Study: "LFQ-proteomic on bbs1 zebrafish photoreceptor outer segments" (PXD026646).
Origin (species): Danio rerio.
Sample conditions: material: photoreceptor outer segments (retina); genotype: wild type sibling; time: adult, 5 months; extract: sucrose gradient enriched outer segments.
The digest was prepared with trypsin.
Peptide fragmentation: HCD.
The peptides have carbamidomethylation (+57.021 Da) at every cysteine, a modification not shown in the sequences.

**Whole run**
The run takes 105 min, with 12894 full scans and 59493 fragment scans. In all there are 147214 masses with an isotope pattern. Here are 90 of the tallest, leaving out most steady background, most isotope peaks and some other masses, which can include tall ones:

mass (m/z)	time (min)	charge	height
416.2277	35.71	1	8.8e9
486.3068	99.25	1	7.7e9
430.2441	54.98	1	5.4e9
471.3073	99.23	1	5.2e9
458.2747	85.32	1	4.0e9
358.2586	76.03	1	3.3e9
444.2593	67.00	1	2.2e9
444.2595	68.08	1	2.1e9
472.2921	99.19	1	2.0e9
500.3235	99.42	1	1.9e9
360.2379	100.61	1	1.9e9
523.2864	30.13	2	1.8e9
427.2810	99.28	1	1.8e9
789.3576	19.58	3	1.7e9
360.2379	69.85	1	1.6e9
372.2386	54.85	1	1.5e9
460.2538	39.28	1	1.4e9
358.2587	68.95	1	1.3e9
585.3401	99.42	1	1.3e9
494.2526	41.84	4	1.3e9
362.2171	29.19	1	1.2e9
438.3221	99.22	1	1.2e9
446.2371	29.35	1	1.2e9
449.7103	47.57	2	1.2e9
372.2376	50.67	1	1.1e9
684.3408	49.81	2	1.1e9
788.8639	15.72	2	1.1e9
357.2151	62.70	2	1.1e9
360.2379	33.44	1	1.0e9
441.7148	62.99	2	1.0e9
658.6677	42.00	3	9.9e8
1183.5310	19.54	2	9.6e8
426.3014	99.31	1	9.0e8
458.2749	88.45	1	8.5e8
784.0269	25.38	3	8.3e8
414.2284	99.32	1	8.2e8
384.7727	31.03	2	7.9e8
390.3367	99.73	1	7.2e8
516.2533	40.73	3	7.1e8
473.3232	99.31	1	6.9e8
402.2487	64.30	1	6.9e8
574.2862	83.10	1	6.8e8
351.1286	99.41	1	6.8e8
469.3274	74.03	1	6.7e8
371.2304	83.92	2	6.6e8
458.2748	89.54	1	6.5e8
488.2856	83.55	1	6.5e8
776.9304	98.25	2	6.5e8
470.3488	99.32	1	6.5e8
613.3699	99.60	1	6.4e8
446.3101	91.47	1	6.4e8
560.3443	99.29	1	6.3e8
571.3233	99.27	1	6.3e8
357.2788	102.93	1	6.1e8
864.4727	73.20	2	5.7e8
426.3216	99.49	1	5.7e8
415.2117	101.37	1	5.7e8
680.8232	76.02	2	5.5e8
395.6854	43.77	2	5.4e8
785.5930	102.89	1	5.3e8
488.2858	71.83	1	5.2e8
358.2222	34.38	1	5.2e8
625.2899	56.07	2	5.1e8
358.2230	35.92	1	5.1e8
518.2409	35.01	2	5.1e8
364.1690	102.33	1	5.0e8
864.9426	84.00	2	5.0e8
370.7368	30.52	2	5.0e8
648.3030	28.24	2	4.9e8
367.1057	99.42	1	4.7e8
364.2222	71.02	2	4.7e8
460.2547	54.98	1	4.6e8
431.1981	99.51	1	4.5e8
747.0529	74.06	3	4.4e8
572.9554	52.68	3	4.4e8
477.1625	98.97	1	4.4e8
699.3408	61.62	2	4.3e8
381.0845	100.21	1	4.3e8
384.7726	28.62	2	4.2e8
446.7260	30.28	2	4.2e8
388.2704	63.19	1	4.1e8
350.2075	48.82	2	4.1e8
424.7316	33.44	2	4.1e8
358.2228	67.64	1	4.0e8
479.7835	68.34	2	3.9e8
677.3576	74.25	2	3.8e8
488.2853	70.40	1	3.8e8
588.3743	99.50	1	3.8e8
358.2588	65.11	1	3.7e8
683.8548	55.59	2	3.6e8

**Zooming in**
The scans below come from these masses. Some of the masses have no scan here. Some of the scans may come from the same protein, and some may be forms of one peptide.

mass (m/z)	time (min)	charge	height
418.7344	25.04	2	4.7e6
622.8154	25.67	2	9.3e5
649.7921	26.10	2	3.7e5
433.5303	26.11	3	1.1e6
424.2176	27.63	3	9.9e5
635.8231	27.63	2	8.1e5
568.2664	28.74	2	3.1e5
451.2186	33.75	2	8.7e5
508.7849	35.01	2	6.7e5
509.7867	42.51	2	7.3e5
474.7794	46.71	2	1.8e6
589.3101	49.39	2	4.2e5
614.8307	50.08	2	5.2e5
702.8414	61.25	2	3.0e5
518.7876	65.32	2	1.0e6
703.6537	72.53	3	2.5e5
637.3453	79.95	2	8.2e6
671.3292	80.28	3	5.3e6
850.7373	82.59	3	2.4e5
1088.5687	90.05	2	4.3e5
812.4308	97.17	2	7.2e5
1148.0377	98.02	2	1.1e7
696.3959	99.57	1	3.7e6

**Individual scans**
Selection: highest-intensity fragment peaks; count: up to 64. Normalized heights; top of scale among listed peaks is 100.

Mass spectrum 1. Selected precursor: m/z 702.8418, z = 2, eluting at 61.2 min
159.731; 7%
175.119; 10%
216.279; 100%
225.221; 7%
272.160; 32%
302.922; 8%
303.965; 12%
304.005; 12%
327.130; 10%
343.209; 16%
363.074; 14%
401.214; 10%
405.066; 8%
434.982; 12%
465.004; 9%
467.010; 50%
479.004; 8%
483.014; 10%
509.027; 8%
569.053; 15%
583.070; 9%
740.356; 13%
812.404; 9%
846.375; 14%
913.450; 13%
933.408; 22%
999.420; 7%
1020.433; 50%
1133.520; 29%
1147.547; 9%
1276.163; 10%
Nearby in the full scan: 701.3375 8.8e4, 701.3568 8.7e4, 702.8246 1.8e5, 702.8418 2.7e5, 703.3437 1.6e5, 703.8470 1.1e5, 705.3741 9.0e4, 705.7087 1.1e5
Fragment assignments:
ion	m/z
y1	175.119
b3	272.160
y3	343.209
y7	846.375
y8	933.408
y9	1020.433
b11	1133.520
Likeliest peptide: SAILSSSDWDAPR
Match confidence: almost certain, 99%
Protein: Microtubule-associated protein (map4l, A0A8M2BJ02)

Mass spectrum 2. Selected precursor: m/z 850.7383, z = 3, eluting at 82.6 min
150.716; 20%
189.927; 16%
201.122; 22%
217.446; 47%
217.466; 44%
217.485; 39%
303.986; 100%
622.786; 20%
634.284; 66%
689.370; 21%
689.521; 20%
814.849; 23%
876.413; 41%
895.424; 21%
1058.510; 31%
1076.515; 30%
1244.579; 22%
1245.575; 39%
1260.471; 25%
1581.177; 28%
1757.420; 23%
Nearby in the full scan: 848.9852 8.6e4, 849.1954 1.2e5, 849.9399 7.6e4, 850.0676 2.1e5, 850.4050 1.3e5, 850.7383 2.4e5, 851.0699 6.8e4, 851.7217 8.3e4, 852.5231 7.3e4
Fragment assignments:
ion	m/z
b10++	622.786
y5	634.284
y7	876.413
b7	895.424
b8	1058.510
y9	1076.515
b10	1244.579
b10 iso1	1245.575
Likeliest peptide: IREYFDAYGEVESIELPM(ox)ENK via the M+2 peak
Match confidence: highly likely, 90%
Protein: Heterogeneous nuclear ribonucleoprotein D0 (hnrnpd, A4QP67)

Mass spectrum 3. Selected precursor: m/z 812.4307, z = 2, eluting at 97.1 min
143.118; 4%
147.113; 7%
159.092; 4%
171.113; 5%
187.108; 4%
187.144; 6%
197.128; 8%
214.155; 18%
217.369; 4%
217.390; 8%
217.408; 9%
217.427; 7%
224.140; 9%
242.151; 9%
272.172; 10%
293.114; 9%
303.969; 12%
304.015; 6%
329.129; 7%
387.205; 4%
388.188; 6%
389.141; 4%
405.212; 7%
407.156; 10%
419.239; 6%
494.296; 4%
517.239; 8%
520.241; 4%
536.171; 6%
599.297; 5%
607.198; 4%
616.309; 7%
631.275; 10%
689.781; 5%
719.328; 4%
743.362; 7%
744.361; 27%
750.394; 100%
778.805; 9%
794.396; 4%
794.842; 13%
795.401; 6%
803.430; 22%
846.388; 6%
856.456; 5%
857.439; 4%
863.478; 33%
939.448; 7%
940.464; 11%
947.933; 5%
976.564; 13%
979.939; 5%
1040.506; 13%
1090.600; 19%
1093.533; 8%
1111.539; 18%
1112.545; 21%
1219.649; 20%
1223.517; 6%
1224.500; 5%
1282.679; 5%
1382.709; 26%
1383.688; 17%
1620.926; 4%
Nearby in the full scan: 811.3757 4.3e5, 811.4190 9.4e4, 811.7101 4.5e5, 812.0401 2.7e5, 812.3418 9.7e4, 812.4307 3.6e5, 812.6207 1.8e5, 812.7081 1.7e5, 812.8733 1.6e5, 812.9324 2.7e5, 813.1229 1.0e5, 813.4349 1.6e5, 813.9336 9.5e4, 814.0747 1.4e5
Fragment assignments:
ion	m/z
a2	214.155
b2-H2O	224.140
b2	242.151
y2	272.172
internal YE	293.114
b3-H2O	387.205
b3-NH3	388.188
b3	405.212
internal YEN	407.156
y3	419.239
internal LYEN	520.241
b5-NH3	631.275
b6-NH3	744.361
y6	750.394
parent-H2O++	803.430
b7-H2O	856.456
b7-NH3	857.439
y7	863.478
y8	976.564
y9	1090.600
y10	1219.649
y11	1382.709
Likeliest peptide: QLYENLLPAYFPR
Match confidence: almost certain, 99%
Protein: ADP-ribose glycohydrolase MACROD1 (macrod1, F6PBM1)
Probably mixed in: VSCLGVTDDGM(ox)AVATGSWDSFLK, charge 3, m/z 811.37; its peaks: y1 147.113, b2 187.108, y4 494.296, b6 616.309, y6 795.401, y9 1040.506, y10 1111.539

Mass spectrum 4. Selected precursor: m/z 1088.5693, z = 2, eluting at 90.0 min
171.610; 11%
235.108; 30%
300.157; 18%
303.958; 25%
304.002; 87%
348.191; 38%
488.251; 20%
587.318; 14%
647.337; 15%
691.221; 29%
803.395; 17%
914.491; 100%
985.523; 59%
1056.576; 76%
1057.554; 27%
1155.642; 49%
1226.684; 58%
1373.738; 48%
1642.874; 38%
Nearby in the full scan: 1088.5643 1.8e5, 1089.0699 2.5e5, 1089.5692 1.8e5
Fragment assignments:
ion	m/z
b2	235.108
internal LAD	300.157
b3	348.191
internal PTAFA	488.251
internal PTAFAV	587.318
y6	647.337
b8	803.395
y9	914.491
y10	985.523
y11	1056.576
y12	1155.642
y13	1226.684
y14	1373.738
y17	1642.874
Likeliest peptide: AYLADPTAFAVAAPVAAATEQK
Match confidence: highly likely, 90%
Protein: Large ribosomal subunit protein uL10 (rplp0, Q9PV90)

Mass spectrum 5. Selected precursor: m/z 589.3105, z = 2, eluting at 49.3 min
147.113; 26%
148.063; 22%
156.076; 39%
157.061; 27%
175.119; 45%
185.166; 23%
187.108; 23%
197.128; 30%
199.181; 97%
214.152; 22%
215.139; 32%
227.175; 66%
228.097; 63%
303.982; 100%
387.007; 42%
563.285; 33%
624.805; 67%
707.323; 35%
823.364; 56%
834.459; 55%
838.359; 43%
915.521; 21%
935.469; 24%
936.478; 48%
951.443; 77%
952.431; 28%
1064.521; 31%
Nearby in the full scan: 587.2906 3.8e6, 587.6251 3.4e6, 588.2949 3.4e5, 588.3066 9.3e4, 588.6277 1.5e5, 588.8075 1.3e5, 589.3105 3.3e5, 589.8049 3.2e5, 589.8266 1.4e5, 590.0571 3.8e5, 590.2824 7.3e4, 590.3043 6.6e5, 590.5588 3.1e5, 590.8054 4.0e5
Fragment assignments:
ion	m/z
y1	147.113
a2	199.181
b2	227.175
y6	707.323
y7	838.359
y8	951.443
y9	1064.521
Likeliest peptide: ILLMQESSEK
Match confidence: almost certain, 99%
Protein: Microtubule-associated protein (map4l, A0A8M2BJ02)

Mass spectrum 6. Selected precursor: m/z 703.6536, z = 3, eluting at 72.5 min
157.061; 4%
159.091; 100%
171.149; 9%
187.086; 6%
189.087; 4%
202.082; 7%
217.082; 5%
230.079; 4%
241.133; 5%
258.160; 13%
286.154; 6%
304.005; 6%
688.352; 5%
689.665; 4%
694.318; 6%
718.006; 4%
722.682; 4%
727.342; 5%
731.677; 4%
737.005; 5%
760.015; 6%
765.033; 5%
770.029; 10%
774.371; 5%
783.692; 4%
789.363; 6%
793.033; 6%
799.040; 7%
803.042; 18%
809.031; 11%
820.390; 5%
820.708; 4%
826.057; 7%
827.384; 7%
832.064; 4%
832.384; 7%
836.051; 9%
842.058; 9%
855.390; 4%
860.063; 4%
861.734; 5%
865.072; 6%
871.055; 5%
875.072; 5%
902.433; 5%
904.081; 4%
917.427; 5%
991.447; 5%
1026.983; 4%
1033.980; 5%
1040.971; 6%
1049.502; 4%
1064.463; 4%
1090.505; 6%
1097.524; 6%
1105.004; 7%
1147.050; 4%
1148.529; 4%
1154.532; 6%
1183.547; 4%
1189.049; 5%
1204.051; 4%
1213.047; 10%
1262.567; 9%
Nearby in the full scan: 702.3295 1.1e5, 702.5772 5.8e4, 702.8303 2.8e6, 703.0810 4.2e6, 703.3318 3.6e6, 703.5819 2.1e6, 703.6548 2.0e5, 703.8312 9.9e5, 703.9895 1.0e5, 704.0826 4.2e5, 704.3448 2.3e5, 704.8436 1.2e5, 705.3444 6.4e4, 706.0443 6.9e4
Fragment assignments:
ion	m/z
a2	202.082
b2	230.079
y6	688.352
y8	917.427
y9	1064.463
Likeliest peptide: NDSEASLIDVM(ox)NDGVEDLR via the M+1 peak
Match confidence: about even, 45%
Protein: Glutathione S-transferase (gstp1.2, Q9DDU5), if the peptide is right

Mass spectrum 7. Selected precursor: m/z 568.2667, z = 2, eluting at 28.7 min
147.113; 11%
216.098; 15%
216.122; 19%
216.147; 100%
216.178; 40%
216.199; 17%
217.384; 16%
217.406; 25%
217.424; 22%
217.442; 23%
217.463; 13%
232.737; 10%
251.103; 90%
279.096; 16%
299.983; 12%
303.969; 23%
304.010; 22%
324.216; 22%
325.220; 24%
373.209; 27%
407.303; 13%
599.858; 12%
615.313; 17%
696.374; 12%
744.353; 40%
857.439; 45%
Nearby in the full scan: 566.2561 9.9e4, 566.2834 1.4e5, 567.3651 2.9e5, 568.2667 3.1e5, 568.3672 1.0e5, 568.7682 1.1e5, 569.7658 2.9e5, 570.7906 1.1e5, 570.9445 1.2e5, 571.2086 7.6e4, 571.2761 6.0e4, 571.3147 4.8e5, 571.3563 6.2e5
Fragment assignments:
ion	m/z
y1	147.113
a2	251.103
b2	279.096
y3	373.209
y5	615.313
y6	744.353
y7	857.439
Likeliest peptide: DYLEQNPEK
Match confidence: almost certain, 99%
Protein: ADP-ribose glycohydrolase MACROD1 (macrod1, F6PBM1)

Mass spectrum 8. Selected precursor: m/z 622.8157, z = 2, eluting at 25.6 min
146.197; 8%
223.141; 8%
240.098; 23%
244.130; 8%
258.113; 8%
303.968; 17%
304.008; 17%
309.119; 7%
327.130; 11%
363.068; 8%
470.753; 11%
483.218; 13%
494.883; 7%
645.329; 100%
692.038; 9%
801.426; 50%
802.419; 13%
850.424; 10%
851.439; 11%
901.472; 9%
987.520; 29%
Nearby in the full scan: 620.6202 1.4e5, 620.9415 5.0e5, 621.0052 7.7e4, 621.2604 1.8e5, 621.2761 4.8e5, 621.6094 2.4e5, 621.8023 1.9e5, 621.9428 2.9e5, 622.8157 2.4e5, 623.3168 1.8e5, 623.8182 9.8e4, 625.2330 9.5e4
Fragment assignments:
ion	m/z
b2-H2O	240.098
internal SVG	244.130
b2	258.113
b3-H2O	327.130
b5-H2O	483.218
y6	645.329
y8	801.426
y10	987.520
Likeliest peptide: EQSVGVPQTSGR
Match confidence: highly likely, 90%
Protein: Microtubule-associated protein (map4l, A0A8M2BJ02)

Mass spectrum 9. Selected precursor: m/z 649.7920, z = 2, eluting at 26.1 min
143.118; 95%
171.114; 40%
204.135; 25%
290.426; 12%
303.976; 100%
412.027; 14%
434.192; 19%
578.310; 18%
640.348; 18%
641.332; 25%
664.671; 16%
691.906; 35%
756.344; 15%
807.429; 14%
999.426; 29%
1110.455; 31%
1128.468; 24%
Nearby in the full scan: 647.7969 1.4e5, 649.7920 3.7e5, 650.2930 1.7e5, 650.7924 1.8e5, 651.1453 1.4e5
Fragment assignments:
ion	m/z
a2	143.118
b2	171.114
y2	204.135
y7-NH3++	434.192
y6	756.344
y8	999.426
y9-H2O	1110.455
y9	1128.468
Likeliest peptide: GIEDQDNWHGK
Match confidence: highly likely, 90%
Protein: transketolase (tktb, Q6PHI8)

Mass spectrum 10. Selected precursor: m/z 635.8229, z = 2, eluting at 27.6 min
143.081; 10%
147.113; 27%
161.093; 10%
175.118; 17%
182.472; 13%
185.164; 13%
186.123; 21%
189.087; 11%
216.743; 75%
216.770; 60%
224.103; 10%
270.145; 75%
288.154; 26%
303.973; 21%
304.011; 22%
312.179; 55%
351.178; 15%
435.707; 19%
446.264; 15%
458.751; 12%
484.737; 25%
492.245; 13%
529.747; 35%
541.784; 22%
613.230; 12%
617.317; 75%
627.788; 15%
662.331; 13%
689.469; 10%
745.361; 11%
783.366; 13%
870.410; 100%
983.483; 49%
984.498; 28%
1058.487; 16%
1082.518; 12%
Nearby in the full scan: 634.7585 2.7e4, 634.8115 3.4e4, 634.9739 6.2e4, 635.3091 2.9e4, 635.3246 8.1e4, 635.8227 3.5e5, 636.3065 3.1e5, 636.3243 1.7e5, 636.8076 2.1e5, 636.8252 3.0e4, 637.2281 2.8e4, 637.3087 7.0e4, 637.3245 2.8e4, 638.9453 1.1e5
Fragment assignments:
ion	m/z
a2	161.093
y1	175.118
b2	189.087
b3-H2O	270.145
b3	288.154
y2	312.179
y7++	435.707
y8++	492.245
y9++	541.784
b7	745.361
y6	783.366
y7	870.410
y8	983.483
Likeliest peptide: STVISQEVDHR
Match confidence: almost certain, 99%
Protein: Microtubule-associated protein (map4l, A0A8M2BJ02)

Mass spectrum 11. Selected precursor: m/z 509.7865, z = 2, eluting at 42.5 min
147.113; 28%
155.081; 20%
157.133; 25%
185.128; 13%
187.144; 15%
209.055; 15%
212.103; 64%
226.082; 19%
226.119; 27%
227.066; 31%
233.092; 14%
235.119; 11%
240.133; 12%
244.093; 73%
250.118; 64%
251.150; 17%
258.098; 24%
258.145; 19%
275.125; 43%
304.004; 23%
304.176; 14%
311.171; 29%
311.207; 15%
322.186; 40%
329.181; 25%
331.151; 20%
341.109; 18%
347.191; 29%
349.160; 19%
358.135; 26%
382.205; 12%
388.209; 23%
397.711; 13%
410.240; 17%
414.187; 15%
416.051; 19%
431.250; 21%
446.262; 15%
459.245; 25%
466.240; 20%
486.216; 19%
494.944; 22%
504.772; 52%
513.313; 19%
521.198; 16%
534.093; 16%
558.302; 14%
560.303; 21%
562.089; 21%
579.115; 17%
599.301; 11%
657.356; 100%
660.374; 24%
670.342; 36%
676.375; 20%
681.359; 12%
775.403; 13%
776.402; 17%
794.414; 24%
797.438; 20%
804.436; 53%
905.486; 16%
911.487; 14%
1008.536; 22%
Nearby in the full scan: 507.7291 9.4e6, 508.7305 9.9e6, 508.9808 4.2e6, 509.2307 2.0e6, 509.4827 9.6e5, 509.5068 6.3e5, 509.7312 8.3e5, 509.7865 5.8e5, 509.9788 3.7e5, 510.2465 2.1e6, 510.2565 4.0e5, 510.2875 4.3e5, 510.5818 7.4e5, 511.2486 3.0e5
Fragment assignments:
ion	m/z
a2	187.144
y5	513.313
b7	676.375
y8	804.436
y9	905.486
Likeliest peptide: ITGAYGLPAR
Match confidence: more likely than not, 70%
Protein: ADP-ribose glycohydrolase MACROD1 (macrod1, F6PBM1), if the peptide is right

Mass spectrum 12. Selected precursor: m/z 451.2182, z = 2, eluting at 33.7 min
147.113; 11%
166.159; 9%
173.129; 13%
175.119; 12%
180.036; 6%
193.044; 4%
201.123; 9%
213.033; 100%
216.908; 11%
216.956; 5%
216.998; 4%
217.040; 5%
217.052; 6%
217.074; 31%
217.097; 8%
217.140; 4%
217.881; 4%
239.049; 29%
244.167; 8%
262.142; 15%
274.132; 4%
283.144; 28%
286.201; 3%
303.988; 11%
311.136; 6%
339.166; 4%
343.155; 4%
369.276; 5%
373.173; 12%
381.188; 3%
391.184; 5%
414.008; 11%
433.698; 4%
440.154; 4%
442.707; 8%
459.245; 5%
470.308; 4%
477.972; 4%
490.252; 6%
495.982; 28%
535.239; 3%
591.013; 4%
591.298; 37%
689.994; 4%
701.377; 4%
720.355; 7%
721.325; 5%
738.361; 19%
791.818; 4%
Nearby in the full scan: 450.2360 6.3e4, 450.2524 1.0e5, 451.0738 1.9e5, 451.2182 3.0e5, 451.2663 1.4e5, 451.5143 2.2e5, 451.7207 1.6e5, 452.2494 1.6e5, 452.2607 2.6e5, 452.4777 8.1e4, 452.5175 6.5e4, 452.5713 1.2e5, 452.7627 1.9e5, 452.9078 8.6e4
Fragment assignments:
ion	m/z
y1	147.113
y2	262.142
a2	283.144
b2	311.136
y3-H2O	373.173
y3	391.184
parent-NH3++	442.707
y4	490.252
y5	591.298
y6-H2O	720.355
y6	738.361
Likeliest peptide: YFTVEDK
Match confidence: almost certain, 99%
Protein: Microtubule-associated protein (map4l, A0A8M2BJ02)

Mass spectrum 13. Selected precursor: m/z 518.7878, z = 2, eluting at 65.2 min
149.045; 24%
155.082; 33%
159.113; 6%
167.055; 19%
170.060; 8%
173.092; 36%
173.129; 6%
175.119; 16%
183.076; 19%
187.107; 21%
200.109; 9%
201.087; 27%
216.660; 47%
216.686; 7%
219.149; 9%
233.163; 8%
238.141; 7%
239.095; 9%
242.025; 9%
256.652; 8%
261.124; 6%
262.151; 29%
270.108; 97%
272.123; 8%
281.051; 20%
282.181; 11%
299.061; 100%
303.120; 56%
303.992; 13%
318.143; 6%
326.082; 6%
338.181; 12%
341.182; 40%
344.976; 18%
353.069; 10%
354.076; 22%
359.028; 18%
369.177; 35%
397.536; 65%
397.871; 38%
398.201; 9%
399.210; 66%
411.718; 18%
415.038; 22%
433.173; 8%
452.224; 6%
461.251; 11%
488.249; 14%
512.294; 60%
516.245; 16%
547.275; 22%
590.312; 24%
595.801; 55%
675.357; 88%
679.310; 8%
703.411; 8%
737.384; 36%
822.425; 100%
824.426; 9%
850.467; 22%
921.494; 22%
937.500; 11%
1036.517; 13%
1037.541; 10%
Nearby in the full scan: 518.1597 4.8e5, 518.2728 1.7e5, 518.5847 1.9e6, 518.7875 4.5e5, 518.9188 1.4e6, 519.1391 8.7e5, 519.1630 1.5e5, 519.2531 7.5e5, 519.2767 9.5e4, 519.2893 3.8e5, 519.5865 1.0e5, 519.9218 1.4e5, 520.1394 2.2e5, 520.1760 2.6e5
Fragment assignments:
ion	m/z
a2	159.113
b2	187.107
b3-H2O	282.181
y6	590.312
y7	737.384
y8	850.467
y9	937.500
Likeliest peptide: VSLFGGDITK
Match confidence: highly likely, 90%
Protein: ADP-ribose glycohydrolase MACROD1 (macrod1, F6PBM1)

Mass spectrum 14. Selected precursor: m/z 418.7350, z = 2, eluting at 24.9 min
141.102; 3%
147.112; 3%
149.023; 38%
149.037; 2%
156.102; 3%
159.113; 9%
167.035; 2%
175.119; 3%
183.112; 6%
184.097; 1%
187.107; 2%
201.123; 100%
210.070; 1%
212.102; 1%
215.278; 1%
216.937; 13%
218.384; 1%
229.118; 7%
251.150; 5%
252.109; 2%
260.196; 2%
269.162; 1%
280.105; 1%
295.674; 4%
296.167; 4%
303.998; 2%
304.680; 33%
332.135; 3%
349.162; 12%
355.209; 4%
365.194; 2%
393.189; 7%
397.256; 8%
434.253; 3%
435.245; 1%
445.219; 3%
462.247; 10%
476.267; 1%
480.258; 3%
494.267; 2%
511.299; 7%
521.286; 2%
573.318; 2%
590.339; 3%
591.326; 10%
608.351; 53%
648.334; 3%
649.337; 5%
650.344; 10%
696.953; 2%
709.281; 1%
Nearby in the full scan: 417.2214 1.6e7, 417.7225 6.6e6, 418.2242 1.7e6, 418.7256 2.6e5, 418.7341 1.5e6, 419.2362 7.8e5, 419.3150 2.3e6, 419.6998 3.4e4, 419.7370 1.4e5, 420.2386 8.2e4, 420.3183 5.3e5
Fragment assignments:
ion	m/z
y1	147.112
a2	201.123
internal PN	212.102
b2	229.118
internal HL	251.150
internal NH	252.109
y2	260.196
y5-NH3++	296.167
y5++	304.680
internal PNH	349.162
internal NHL	365.194
y3	397.256
internal LPNH	462.247
y4-NH3	494.267
y4	511.299
y5-NH3	591.326
y5	608.351
Likeliest peptide: DLPNHLK
Match confidence: almost certain, 98%
Protein: Glutathione S-transferase (gstp1.2, Q9DDU5)

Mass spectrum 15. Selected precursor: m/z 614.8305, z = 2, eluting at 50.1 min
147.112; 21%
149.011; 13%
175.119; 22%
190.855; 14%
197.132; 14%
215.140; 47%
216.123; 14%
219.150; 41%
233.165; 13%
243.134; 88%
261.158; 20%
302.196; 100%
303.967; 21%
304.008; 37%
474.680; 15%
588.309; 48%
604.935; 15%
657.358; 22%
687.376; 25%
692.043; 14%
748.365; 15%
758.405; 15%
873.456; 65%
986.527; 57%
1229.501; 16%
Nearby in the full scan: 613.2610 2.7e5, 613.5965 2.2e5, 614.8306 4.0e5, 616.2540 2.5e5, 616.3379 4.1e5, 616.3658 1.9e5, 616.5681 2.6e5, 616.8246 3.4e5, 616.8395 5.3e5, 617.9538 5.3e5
Fragment assignments:
ion	m/z
y1	147.112
a2	215.140
b2	243.134
y2	261.158
y6	588.309
y7	687.376
y8	758.405
y9	873.456
y10	986.527
Likeliest peptide: LEIDAVANAANK
Match confidence: almost certain, 99%
Protein: ADP-ribose glycohydrolase MACROD1 (macrod1, F6PBM1)

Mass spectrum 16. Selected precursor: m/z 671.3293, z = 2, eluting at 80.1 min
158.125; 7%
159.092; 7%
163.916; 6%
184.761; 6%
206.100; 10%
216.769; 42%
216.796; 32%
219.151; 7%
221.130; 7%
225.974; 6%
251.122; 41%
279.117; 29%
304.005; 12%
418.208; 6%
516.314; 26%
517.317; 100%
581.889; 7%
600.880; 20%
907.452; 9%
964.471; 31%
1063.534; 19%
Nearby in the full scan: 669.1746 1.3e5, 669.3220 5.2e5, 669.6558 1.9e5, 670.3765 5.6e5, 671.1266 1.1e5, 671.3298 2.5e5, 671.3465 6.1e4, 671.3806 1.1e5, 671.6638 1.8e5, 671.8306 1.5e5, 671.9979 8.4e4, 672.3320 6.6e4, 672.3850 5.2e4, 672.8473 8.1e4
Fragment assignments:
ion	m/z
W immonium	159.092
a2	251.122
b2	279.117
y8	907.452
y9	964.471
y10	1063.534
Likeliest peptide: MFVGGLSWDTTK
Match confidence: highly likely, 90%
Protein: Heterogeneous nuclear ribonucleoprotein D0 (hnrnpd, A4QP67)

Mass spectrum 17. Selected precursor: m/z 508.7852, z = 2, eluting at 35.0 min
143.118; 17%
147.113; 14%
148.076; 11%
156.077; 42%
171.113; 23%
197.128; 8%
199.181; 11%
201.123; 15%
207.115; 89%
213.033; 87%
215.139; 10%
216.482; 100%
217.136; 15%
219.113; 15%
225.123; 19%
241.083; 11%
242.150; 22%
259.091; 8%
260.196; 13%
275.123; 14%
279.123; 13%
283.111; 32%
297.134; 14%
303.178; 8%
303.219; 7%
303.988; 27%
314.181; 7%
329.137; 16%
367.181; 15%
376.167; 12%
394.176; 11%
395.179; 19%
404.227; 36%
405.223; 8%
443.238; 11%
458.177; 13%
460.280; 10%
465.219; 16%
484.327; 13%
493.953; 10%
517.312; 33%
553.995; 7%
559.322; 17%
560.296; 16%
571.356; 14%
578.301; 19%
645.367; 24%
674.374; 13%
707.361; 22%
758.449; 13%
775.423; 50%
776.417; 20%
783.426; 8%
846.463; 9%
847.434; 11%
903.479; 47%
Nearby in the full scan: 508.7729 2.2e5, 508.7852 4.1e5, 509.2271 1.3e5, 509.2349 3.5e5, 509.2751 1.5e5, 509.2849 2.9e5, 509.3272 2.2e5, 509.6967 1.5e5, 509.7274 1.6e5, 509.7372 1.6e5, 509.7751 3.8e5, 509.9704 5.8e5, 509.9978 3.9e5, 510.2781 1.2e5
Fragment assignments:
ion	m/z
a2	143.118
y1	147.113
b2	171.113
b3	242.150
y2	260.196
y9-H2O++	443.238
y6	674.374
y7	775.423
y8	846.463
y9	903.479
Likeliest peptide: IGATGVEEIK
Match confidence: about even, 50%
Runners-up: LQSEVAELK (about even, 40%)
Protein: Serine/threonine-protein kinase 38 isoform X1 (stk38a, A0AC58G6Q2), if the peptide is right

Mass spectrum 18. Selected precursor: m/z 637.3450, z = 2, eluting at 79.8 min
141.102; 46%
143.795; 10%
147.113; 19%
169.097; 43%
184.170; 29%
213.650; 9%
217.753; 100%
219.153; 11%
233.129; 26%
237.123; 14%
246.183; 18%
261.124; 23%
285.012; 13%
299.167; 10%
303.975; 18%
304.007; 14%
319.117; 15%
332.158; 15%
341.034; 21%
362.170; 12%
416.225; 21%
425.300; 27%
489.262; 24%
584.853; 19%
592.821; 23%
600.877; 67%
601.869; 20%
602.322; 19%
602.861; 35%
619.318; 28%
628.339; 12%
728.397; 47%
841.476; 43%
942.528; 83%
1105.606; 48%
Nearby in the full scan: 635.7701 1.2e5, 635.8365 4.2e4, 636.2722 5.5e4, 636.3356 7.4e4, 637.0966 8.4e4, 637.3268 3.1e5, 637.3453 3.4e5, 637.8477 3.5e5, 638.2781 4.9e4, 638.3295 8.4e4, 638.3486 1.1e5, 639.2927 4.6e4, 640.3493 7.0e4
Fragment assignments:
ion	m/z
a2	141.102
y1	147.113
b2	169.097
internal PY-CO	233.129
y2	246.183
internal PY	261.124
b3	332.158
internal PYT	362.170
y10-H2O++	592.821
parent-H2O++	628.339
y6	728.397
y7	841.476
y8	942.528
y9	1105.606
Likeliest peptide: APYTLTYFAVK
Match confidence: almost certain, 99%
Protein: Glutathione S-transferase (gstp1.2, Q9DDU5)

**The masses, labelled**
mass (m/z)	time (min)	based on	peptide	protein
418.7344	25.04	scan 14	DLPNHLK	gstp1.2
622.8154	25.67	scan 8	EQSVGVPQTSGR	map4l
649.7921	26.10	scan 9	GIEDQDNWHGK	tktb
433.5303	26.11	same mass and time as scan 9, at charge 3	GIEDQDNWHGK	tktb
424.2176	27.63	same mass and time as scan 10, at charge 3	STVISQEVDHR	map4l
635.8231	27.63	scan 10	STVISQEVDHR	map4l
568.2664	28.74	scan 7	DYLEQNPEK	macrod1
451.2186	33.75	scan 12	YFTVEDK	map4l
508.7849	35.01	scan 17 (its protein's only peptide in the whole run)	IGATGVEEIK (uncertain)	stk38a, if the peptide is right (rests on one peptide)
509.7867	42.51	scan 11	ITGAYGLPAR (uncertain)	macrod1, if the peptide is right
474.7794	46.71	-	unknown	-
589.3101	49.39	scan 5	ILLMQESSEK	map4l
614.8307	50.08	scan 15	LEIDAVANAANK	macrod1
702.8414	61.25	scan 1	SAILSSSDWDAPR	map4l
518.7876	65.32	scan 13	VSLFGGDITK	macrod1
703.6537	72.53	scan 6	NDSEASLIDVM(ox)NDGVEDLR via the M+1 peak (only a guess)	gstp1.2, if the peptide is right
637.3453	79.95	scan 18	APYTLTYFAVK	gstp1.2
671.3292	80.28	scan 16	MFVGGLSWDTTK	hnrnpd
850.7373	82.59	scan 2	IREYFDAYGEVESIELPM(ox)ENK via the M+2 peak	hnrnpd
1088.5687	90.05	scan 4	AYLADPTAFAVAAPVAAATEQK	rplp0
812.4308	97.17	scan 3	QLYENLLPAYFPR	macrod1
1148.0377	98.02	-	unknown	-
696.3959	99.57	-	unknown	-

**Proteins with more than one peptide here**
- Scans 1, 5, 8, 10 and 12: 5 peptides of Microtubule-associated protein (map4l, A0A8M2BJ02). These scans cover residues 57-67, 116-128, 210-216 and 234-255 of its 794 residues.
- Scans 2 and 16: 2 peptides of Heterogeneous nuclear ribonucleoprotein D0 (hnrnpd, A4QP67). These scans cover residues 56-67 and 155-175 of its 314 residues.
- Scans 3, 7, 13 and 15: 4 peptides of ADP-ribose glycohydrolase MACROD1 (macrod1, F6PBM1). These scans cover residues 149-170, 284-292 and 307-319 of its 327 residues. Scan 11 may belong here too.
- Scans 14 and 18: 2 peptides of Glutathione S-transferase (gstp1.2, Q9DDU5). These scans cover residues 2-12 and 122-128 of its 208 residues. Scan 6 may belong here too.